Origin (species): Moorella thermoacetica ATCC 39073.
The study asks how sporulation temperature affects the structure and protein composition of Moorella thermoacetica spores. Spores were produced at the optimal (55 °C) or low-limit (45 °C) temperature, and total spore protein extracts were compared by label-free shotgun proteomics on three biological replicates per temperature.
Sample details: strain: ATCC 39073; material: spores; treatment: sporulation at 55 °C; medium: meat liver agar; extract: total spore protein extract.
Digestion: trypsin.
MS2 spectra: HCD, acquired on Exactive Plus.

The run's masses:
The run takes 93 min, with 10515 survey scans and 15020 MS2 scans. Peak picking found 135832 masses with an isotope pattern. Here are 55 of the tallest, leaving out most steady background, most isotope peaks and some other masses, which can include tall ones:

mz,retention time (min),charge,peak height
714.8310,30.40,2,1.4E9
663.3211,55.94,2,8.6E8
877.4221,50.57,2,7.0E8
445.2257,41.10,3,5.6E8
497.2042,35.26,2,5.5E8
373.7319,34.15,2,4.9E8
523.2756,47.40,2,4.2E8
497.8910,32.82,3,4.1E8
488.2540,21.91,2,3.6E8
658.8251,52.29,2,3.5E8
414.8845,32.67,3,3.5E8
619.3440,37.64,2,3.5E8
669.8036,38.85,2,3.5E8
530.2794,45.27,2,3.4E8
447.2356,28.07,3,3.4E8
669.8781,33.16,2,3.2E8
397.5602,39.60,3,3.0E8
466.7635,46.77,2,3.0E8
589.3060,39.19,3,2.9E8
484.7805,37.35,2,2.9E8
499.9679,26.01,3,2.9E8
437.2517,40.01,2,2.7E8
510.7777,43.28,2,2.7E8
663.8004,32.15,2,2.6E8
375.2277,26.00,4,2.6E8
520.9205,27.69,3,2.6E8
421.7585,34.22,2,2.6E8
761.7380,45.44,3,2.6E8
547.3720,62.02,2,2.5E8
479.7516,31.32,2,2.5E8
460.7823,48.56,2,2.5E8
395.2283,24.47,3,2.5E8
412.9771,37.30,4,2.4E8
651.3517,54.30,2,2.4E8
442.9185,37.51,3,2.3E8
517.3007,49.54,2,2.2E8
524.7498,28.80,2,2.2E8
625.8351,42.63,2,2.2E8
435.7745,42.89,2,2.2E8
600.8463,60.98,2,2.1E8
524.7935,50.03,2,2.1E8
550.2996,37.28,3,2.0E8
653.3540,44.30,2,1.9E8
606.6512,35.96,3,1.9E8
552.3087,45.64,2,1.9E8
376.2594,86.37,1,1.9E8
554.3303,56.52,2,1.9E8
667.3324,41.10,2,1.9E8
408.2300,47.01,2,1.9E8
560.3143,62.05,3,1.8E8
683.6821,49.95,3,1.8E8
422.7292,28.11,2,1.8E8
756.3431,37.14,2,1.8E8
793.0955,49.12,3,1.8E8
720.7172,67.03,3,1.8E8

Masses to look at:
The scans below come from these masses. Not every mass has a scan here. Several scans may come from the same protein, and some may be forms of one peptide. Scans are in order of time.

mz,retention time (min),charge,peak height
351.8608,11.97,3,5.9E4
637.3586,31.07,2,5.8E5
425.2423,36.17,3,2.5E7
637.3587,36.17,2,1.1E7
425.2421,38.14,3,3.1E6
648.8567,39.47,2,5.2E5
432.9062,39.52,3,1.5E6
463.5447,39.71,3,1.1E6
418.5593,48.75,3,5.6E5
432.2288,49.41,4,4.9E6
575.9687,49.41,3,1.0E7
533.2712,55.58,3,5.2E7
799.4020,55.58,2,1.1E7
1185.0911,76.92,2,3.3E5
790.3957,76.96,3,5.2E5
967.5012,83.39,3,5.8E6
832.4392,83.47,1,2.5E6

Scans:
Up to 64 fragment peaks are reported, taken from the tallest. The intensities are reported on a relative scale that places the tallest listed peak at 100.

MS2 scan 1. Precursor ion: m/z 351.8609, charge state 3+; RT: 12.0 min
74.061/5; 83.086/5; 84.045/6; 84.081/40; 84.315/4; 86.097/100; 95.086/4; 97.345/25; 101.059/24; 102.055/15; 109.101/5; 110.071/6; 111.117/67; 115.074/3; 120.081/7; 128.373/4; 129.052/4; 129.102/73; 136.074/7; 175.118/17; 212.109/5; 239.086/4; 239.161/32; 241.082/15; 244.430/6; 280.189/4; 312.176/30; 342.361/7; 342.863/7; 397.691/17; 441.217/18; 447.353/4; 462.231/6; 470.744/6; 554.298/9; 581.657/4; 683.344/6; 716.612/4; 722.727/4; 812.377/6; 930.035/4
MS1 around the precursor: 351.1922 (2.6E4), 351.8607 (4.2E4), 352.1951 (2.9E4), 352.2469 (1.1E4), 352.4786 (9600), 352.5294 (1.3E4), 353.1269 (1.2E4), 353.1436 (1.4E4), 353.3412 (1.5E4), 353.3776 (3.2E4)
Best candidate: LKEEIEHR
Confidence in the match: 0.99
From: 2-hydroxyglutaryl-CoA dehydratase, D-component (Moth_1418, Q2RIK8)
Peak annotations: 84.045 imm E-H2O | 84.081 imm K-NH3 | 86.097 imm L/I | 102.055 imm E | 110.071 imm H | 175.118 y1 | 212.109 y3-H2O²⁺ | 312.176 y2 | 397.691 y6-H2O²⁺ | 441.217 y3 | 462.231 y7-NH3²⁺ | 470.744 y7²⁺ | 554.298 y4 | 683.344 y5

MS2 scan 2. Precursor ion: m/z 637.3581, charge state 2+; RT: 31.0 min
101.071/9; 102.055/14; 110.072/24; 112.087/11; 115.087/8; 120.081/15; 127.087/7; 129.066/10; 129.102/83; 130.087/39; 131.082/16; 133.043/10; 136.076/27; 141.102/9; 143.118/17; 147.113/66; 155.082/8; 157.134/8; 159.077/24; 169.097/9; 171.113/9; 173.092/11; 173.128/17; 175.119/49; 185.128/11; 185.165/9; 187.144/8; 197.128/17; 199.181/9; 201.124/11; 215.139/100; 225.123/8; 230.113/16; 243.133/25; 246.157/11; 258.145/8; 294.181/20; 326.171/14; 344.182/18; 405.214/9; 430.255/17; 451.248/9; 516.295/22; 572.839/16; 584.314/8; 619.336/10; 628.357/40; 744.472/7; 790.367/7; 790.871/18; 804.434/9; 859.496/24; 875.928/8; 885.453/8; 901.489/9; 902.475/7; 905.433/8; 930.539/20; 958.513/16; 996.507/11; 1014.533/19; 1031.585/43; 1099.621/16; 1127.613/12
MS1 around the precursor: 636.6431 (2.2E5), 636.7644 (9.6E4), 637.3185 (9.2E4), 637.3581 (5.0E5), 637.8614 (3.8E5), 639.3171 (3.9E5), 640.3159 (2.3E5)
Best candidate: EITADRLASGIK
Confidence in the match: 0.99
From: 2-hydroxyglutaryl-CoA dehydratase, D-component (Moth_1418, Q2RIK8)
Peak annotations: 102.055 a1 | 112.087 imm R-NH3 | 129.102 y1-H2O | 130.087 y1-NH3 | 131.082 internal-AS-CO | 143.118 internal-GI-CO | 147.113 y1 | 155.082 internal-TA-H2O | 157.134 internal-LA-CO | 159.077 internal-AS | 171.113 internal-GI | 173.092 internal-TA | 185.128 internal-LA | 215.139 a2 | 225.123 b2-H2O | 243.133 b2 | 258.145 internal-SGI | 326.171 b3-H2O | 344.182 b3 | 430.255 y8²⁺ | 516.295 y10²⁺ | 572.839 y11²⁺ | 628.357 parent-H2O²⁺ | 744.472 y7 | 859.496 y8 | 930.539 y9 | 996.507 b10-H2O | 1014.533 b10 | 1031.585 y10 | 1127.613 b11

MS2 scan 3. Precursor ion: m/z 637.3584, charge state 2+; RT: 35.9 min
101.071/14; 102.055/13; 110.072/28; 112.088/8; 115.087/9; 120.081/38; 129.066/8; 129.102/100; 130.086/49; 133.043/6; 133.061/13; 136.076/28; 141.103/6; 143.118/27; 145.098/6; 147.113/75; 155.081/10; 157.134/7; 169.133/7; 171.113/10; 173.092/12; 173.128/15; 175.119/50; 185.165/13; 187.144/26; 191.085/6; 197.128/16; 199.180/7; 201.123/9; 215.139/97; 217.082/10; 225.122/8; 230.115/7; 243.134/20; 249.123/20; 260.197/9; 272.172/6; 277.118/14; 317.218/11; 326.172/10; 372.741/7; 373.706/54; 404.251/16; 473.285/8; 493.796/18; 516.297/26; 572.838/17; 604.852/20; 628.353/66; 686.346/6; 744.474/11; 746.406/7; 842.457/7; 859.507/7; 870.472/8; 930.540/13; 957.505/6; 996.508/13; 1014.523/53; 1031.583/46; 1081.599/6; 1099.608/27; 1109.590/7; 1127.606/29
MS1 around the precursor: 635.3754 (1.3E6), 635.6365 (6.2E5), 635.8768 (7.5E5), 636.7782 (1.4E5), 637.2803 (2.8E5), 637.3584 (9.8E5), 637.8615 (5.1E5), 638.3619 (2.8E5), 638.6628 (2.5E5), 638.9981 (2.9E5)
The same precursor as scan 2, but 5 min later. Recurring here: scan 2's b11, y1, y7, y8, y9, y10, y10²⁺ and y11²⁺.
Best candidate: EITADRLASGIK
Confidence in the match: 0.99
From: 2-hydroxyglutaryl-CoA dehydratase, D-component (Moth_1418, Q2RIK8)
Peak annotations: 102.055 a1 | 112.088 imm R-NH3 | 129.102 y1-H2O | 130.086 y1-NH3 | 143.118 internal-GI-CO | 145.098 internal-TA-CO | 147.113 y1 | 155.081 internal-TA-H2O | 171.113 internal-GI | 173.092 internal-TA | 215.139 a2 | 225.122 b2-H2O | 243.134 b2 | 260.197 y2 | 317.218 y3 | 326.172 b3-H2O | 372.741 y7²⁺ | 404.251 y4 | 516.297 y10²⁺ | 572.838 y11²⁺ | 628.353 parent-H2O²⁺ | 686.346 b6 | 744.474 y7 | 859.507 y8 | 870.472 b8 | 930.540 y9 | 957.505 b9 | 996.508 b10-H2O | 1014.523 b10 | 1031.583 y10 | 1099.608 a11 | 1109.590 b11-H2O | 1127.606 b11

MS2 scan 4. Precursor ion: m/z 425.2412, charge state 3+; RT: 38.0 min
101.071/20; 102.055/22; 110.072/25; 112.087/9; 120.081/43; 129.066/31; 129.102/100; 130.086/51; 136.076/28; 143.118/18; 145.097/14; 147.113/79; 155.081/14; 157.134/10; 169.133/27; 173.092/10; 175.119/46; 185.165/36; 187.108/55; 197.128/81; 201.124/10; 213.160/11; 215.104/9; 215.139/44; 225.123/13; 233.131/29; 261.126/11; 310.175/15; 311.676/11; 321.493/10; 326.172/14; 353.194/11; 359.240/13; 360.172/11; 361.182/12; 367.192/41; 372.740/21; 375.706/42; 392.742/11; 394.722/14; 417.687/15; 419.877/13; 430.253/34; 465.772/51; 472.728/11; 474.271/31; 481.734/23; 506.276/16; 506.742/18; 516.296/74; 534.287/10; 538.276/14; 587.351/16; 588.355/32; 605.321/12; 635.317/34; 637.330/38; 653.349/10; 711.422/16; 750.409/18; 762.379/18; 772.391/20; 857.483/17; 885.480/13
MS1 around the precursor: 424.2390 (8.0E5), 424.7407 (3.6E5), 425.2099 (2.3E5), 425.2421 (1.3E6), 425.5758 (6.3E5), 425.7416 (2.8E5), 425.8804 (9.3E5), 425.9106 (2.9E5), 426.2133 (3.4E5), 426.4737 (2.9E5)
Same neutral mass as scan 2, at another charge, but 7 min later. Recurring here: that scan's y1, y8²⁺ and y10²⁺.
Best candidate: EITADRLASGIK
Confidence in the match: 0.90
From: 2-hydroxyglutaryl-CoA dehydratase, D-component (Moth_1418, Q2RIK8)
Peak annotations: 102.055 a1 | 112.087 imm R-NH3 | 129.102 y1-H2O | 130.086 y1-NH3 | 147.113 y1 | 215.139 a2 | 225.123 b2-H2O | 326.172 b3-H2O | 372.740 y7²⁺ | 430.253 y8²⁺ | 465.772 y9²⁺ | 516.296 y10²⁺

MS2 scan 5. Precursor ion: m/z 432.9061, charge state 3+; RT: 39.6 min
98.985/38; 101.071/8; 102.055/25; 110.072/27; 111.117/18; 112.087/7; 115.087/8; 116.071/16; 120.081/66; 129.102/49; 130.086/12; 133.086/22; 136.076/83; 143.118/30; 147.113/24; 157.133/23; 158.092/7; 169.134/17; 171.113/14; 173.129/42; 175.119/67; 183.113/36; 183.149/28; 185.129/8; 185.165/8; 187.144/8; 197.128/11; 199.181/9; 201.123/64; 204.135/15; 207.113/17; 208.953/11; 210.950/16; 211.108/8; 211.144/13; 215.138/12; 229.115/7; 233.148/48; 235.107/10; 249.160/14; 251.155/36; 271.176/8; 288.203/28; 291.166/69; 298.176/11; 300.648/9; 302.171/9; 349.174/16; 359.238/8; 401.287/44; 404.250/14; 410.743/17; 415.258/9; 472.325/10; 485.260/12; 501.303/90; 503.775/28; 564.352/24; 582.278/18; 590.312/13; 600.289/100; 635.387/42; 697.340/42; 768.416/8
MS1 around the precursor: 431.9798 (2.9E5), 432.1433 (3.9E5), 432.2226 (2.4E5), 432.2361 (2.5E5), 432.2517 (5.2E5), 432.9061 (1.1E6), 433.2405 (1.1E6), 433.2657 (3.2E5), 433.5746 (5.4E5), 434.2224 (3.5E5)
Best candidate: ARWADPVPISGK
Confidence in the match: 0.99
From: 2-hydroxyglutaryl-CoA dehydratase, D-component (Moth_1418, Q2RIK8)
Peak annotations: 112.087 imm R-NH3 | 129.102 y1-H2O | 130.086 y1-NH3 | 147.113 y1 | 204.135 y2 | 251.155 y5²⁺ | 291.166 y3 | 298.176 internal-PIS | 300.648 b5²⁺ | 349.174 b6²⁺ | 404.250 y4 | 485.260 b4 | 501.303 y5 | 503.775 b9²⁺ | 582.278 b5-H2O | 600.289 b5 | 697.340 b6

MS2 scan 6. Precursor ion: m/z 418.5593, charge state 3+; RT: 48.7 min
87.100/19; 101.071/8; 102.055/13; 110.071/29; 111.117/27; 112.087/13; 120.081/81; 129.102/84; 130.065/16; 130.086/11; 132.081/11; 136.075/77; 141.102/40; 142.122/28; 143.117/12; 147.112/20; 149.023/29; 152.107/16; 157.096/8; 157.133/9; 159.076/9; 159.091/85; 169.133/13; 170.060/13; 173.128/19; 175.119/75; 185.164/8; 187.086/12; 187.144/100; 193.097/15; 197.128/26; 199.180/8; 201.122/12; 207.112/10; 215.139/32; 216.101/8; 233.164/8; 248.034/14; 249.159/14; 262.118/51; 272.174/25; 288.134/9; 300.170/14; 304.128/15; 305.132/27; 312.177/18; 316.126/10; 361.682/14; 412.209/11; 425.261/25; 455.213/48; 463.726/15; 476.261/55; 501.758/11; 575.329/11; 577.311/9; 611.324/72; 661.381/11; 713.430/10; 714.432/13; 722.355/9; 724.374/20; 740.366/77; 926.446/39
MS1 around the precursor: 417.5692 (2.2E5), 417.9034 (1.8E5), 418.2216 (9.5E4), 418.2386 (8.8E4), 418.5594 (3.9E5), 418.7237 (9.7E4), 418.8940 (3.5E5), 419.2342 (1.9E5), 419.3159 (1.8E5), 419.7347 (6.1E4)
Best candidate: LTLWEGEIHR
Confidence in the match: 0.99
From: 2-hydroxyglutaryl-CoA dehydratase, D-component (Moth_1418, Q2RIK8)
Peak annotations: 102.055 imm E | 110.071 imm H | 112.087 imm R-NH3 | 159.091 imm W | 175.119 y1 | 187.144 a2 | 197.128 b2-H2O | 215.139 b2 | 272.174 internal-LW-CO | 288.134 internal-WE-CO | 300.170 internal-LW | 312.177 y2 | 316.126 internal-WE | 361.682 y6-H2O²⁺ | 425.261 y3 | 455.213 y7-NH3²⁺ | 463.726 y7²⁺ | 611.324 y5 | 722.355 y6-H2O | 740.366 y6 | 926.446 y7

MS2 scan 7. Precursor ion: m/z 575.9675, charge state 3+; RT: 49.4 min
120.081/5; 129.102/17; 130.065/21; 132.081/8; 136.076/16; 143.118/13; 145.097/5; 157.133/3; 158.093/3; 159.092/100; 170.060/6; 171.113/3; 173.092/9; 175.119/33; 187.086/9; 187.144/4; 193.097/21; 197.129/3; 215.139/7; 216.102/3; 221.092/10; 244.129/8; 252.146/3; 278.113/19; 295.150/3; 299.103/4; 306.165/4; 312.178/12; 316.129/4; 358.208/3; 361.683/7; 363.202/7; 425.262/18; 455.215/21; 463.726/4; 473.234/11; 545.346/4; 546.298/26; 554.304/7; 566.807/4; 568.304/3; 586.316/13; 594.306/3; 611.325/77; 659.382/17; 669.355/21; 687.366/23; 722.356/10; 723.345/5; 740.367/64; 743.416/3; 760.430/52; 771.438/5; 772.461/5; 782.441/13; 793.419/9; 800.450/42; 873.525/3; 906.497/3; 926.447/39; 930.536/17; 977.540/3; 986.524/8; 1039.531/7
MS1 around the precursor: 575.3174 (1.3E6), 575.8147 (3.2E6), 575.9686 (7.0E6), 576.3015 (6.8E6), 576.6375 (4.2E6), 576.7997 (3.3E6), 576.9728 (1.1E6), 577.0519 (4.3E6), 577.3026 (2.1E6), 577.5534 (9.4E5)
Compared with scan 6, this peptide measures about 472.22 Da heavier. Recurring here: that scan's y1, y2, y3, y5, y6, y7 and y7²⁺. Shifted by that mass: that scan's b2 to 687.366 (b7 here).
Best candidate: KGTADLTLWEGEIHR
Confidence in the match: 0.99
From: 2-hydroxyglutaryl-CoA dehydratase, D-component (Moth_1418, Q2RIK8)
Peak annotations: 145.097 internal-TA-CO | 158.093 y1-NH3 | 159.092 imm W | 173.092 internal-TA | 175.119 y1 | 187.144 internal-LT-CO | 197.129 internal-LT-H2O | 215.139 internal-LT | 295.150 y2-NH3 | 306.165 y5²⁺ | 312.178 y2 | 316.129 internal-WE | 358.208 b4 | 361.683 y6-H2O²⁺ | 425.262 y3 | 455.215 y7-NH3²⁺ | 463.726 y7²⁺ | 473.234 b5 | 554.304 y4 | 568.304 b6-H2O | 586.316 b6 | 611.325 y5 | 669.355 b7-H2O | 687.366 b7 | 722.356 y6-H2O | 723.345 y6-NH3 | 740.367 y6 | 782.441 b8-H2O | 800.450 b8 | 926.447 y7 | 986.524 b9 | 1039.531 y8

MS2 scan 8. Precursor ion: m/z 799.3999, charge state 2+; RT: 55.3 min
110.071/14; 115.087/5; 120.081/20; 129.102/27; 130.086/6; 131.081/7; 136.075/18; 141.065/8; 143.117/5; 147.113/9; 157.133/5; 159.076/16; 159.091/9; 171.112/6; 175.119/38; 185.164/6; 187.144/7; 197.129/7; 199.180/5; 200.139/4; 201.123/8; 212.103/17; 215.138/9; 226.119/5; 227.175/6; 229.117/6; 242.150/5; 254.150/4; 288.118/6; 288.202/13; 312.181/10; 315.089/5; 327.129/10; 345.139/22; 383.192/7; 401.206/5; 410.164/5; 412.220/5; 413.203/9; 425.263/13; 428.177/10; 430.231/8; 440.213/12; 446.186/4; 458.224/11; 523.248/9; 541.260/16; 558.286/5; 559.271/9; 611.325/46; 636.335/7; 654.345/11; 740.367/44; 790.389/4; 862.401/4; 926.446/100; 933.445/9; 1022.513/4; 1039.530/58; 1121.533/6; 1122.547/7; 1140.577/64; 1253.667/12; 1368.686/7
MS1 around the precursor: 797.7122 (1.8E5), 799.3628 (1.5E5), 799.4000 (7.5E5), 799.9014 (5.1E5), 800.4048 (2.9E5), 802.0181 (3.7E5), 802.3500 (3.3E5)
Relative to scan 7, the neutral mass is about 128.10 Da lighter. Recurring here: that scan's y1, y3, y5, y6, y7 and y8. Shifted by that mass: scan 7's b5 to 345.139 (b4 here), b6 to 458.224 (b5 here), b7 to 559.271 (b6 here).
Best candidate: GTADLTLWEGEIHR
Confidence in the match: 0.99
From: 2-hydroxyglutaryl-CoA dehydratase, D-component (Moth_1418, Q2RIK8)
Peak annotations: 110.071 imm H | 131.081 a2 | 141.065 b2-H2O | 159.076 b2 | 159.091 imm W | 175.119 y1 | 187.144 internal-LT-CO | 197.129 internal-LT-H2O | 201.123 internal-DL-CO | 212.103 b3-H2O | 215.138 internal-LT | 229.117 internal-DL | 288.118 internal-TAD | 327.129 b4-H2O | 345.139 b4 | 425.263 y3 | 430.231 a5 | 440.213 b5-H2O | 458.224 b5 | 541.260 b6-H2O | 559.271 b6 | 611.325 y5 | 654.345 b7-H2O | 740.367 y6 | 790.389 parent-H2O²⁺ | 926.446 y7 | 1022.513 y8-NH3 | 1039.530 y8 | 1140.577 y9 | 1253.667 y10 | 1368.686 y11

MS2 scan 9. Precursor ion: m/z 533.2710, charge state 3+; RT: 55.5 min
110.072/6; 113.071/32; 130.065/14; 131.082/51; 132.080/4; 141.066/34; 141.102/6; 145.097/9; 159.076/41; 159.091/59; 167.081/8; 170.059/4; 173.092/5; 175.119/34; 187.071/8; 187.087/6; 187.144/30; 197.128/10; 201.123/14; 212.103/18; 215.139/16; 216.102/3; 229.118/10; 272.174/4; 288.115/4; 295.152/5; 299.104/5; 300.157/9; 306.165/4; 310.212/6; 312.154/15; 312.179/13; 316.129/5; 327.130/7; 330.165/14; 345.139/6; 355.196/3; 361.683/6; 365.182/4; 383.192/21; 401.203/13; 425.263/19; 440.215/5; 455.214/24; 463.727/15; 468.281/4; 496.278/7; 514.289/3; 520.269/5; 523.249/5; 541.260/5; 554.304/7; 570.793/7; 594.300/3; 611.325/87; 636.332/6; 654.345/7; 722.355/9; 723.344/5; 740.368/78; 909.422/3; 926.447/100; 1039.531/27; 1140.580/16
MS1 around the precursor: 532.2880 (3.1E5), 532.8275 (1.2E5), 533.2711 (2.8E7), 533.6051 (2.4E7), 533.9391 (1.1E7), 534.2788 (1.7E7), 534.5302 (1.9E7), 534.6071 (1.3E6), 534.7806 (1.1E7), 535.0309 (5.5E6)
Same neutral mass as scan 8, at another charge and at about the same time. Recurring here: scan 8's b4, y1, y3, y5, y6, y7, y8 and y9.
Best candidate: GTADLTLWEGEIHR
Confidence in the match: 0.99
From: 2-hydroxyglutaryl-CoA dehydratase, D-component (Moth_1418, Q2RIK8)
Peak annotations: 110.072 imm H | 131.082 a2 | 141.066 b2-H2O | 145.097 internal-TA-CO | 159.076 b2 | 159.091 imm W | 173.092 internal-TA | 175.119 y1 | 187.071 internal-AD | 187.144 internal-LT-CO | 197.128 internal-LT-H2O | 201.123 internal-DL-CO | 212.103 b3-H2O | 215.139 internal-LT | 229.118 internal-DL | 295.152 y2-NH3 | 300.157 internal-ADL | 306.165 y5²⁺ | 312.154 internal-DLT-H2O | 312.179 y2 | 316.129 internal-WE | 327.130 b4-H2O | 330.165 internal-DLT | 345.139 b4 | 361.683 y6-H2O²⁺ | 401.203 internal-TADL | 425.263 y3 | 440.215 b5-H2O | 455.214 y7-NH3²⁺ | 463.727 y7²⁺ | 520.269 y8²⁺ | 541.260 b6-H2O | 554.304 y4 | 570.793 y9²⁺ | 594.300 y5-NH3 | 611.325 y5 | 654.345 b7-H2O | 722.355 y6-H2O | 723.344 y6-NH3 | 740.368 y6 | 909.422 y7-NH3 | 926.447 y7 | 1039.531 y8 | 1140.580 y9

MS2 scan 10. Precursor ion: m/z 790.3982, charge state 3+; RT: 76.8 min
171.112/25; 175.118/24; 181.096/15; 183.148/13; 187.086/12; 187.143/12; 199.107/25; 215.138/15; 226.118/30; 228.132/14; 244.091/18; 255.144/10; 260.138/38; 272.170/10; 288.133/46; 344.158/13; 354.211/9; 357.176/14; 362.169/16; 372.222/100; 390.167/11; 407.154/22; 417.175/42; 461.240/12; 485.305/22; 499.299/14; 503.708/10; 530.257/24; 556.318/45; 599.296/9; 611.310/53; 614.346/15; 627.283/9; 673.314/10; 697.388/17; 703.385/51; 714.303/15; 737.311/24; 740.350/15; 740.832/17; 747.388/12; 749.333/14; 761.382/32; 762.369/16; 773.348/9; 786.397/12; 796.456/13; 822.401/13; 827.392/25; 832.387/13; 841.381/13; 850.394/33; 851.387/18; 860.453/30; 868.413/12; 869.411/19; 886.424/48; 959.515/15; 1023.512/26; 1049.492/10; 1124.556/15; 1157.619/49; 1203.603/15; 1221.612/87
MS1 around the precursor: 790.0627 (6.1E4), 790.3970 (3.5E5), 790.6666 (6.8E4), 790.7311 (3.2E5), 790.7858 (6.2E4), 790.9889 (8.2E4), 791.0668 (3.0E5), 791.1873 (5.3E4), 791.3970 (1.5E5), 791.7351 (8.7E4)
Best candidate: TWEILNEYVPTYVM[+15.9949]ELPQK
Confidence in the match: 0.99
From: 2-hydroxyglutaryl-CoA dehydratase, D-component (Moth_1418, Q2RIK8)
Peak annotations: 171.112 internal-PT-CO | 181.096 internal-PT-H2O | 199.107 internal-PT | 226.118 internal-PQ | 228.132 internal-LN | 244.091 internal-NE | 260.138 a2 | 288.133 b2 | 344.158 internal-PTY-H2O | 354.211 y3-H2O | 357.176 internal-LNE | 362.169 internal-PTY | 372.222 y3 | 390.167 internal-M[+15.9949]EL | 407.154 internal-NEY | 417.175 b3 | 461.240 internal-YVPT | 485.305 y4 | 530.257 b4 | 611.310 y10²⁺ | 614.346 y5 | 697.388 y6-CH4SO | 737.311 internal-PTYVM[+15.9949]E | 740.350 b6-NH3 | 761.382 y6 | 796.456 y7-CH4SO | 860.453 y7 | 868.413 b7-H2O | 886.424 b7 | 959.515 y8-CH4SO | 1023.512 y8 | 1049.492 b8 | 1124.556 y9 | 1157.619 y10-CH4SO | 1203.603 y10-H2O | 1221.612 y10

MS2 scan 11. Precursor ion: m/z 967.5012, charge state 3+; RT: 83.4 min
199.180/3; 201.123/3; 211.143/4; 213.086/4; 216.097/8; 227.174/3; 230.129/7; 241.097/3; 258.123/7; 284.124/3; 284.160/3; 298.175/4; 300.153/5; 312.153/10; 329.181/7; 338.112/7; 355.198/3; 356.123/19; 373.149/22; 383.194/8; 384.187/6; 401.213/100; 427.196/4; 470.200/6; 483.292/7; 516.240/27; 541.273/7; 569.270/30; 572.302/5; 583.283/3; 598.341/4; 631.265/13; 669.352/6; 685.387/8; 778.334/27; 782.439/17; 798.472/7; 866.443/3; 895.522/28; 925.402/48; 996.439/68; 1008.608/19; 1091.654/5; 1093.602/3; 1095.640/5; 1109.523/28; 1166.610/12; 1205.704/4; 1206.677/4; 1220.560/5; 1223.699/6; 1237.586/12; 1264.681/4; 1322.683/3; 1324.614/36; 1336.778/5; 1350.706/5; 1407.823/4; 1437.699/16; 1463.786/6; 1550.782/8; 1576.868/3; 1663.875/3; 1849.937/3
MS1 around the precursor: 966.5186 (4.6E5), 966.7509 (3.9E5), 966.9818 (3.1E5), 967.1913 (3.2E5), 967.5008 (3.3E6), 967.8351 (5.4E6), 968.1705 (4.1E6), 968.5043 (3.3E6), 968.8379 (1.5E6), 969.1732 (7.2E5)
Best candidate: WADPVPISGKDALLISQLAFFDDPER
Confidence in the match: 0.99
From: 2-hydroxyglutaryl-CoA dehydratase, D-component (Moth_1418, Q2RIK8)
Peak annotations: 199.180 internal-LL-CO | 201.123 internal-IS | 211.143 internal-PI | 213.086 internal-DP | 216.097 internal-SQ | 227.174 internal-LL | 230.129 a2 | 258.123 b2 | 284.124 internal-ADP | 298.175 internal-PIS | 300.153 internal-DAL | 312.153 internal-DPV | 329.181 internal-ISQ | 355.198 internal-PISG | 373.149 b3 | 383.194 internal-ADPV | 384.187 y3-NH3 | 401.213 y3 | 470.200 b4 | 483.292 internal-PISGK | 516.240 y4 | 541.273 a5 | 569.270 b5 | 631.265 y5 | 778.334 y6 | 866.443 b8 | 925.402 y7 | 996.439 y8 | 1109.523 y9 | 1166.610 y21²⁺ | 1220.560 y10-NH3 | 1237.586 y10 | 1264.681 y23²⁺ | 1324.614 y11 | 1350.706 b13 | 1437.699 y12 | 1463.786 b14 | 1550.782 y13 | 1576.868 b15 | 1849.937 y16

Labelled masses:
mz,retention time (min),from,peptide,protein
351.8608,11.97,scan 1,LKEEIEHR,"2-hydroxyglutaryl-CoA dehydratase, D-component (Q2RIK8)"
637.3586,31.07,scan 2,EITADRLASGIK,"2-hydroxyglutaryl-CoA dehydratase, D-component (Q2RIK8)"
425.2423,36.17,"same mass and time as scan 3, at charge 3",EITADRLASGIK,"2-hydroxyglutaryl-CoA dehydratase, D-component (Q2RIK8)"
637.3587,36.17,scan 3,EITADRLASGIK,"2-hydroxyglutaryl-CoA dehydratase, D-component (Q2RIK8)"
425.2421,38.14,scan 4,EITADRLASGIK,"2-hydroxyglutaryl-CoA dehydratase, D-component (Q2RIK8)"
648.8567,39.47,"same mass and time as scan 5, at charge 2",ARWADPVPISGK,"2-hydroxyglutaryl-CoA dehydratase, D-component (Q2RIK8)"
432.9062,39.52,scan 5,ARWADPVPISGK,"2-hydroxyglutaryl-CoA dehydratase, D-component (Q2RIK8)"
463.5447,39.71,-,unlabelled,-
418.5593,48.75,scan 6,LTLWEGEIHR,"2-hydroxyglutaryl-CoA dehydratase, D-component (Q2RIK8)"
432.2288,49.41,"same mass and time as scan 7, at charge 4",KGTADLTLWEGEIHR,"2-hydroxyglutaryl-CoA dehydratase, D-component (Q2RIK8)"
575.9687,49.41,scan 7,KGTADLTLWEGEIHR,"2-hydroxyglutaryl-CoA dehydratase, D-component (Q2RIK8)"
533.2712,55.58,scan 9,GTADLTLWEGEIHR,"2-hydroxyglutaryl-CoA dehydratase, D-component (Q2RIK8)"
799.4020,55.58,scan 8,GTADLTLWEGEIHR,"2-hydroxyglutaryl-CoA dehydratase, D-component (Q2RIK8)"
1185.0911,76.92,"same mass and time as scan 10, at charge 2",TWEILNEYVPTYVM[+15.9949]ELPQK,"2-hydroxyglutaryl-CoA dehydratase, D-component (Q2RIK8)"
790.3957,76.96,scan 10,TWEILNEYVPTYVM[+15.9949]ELPQK,"2-hydroxyglutaryl-CoA dehydratase, D-component (Q2RIK8)"
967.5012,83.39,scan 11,WADPVPISGKDALLISQLAFFDDPER,"2-hydroxyglutaryl-CoA dehydratase, D-component (Q2RIK8)"
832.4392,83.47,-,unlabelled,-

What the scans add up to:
- Scans 1, 2, 3, 4, 5, 6, 7, 8, 9, 10 and 11: 8 peptides of 2-hydroxyglutaryl-CoA dehydratase, D-component (Moth_1418, Q2RIK8). These scans cover residues 162-203, 207-218 and 233-260 of its 436 residues.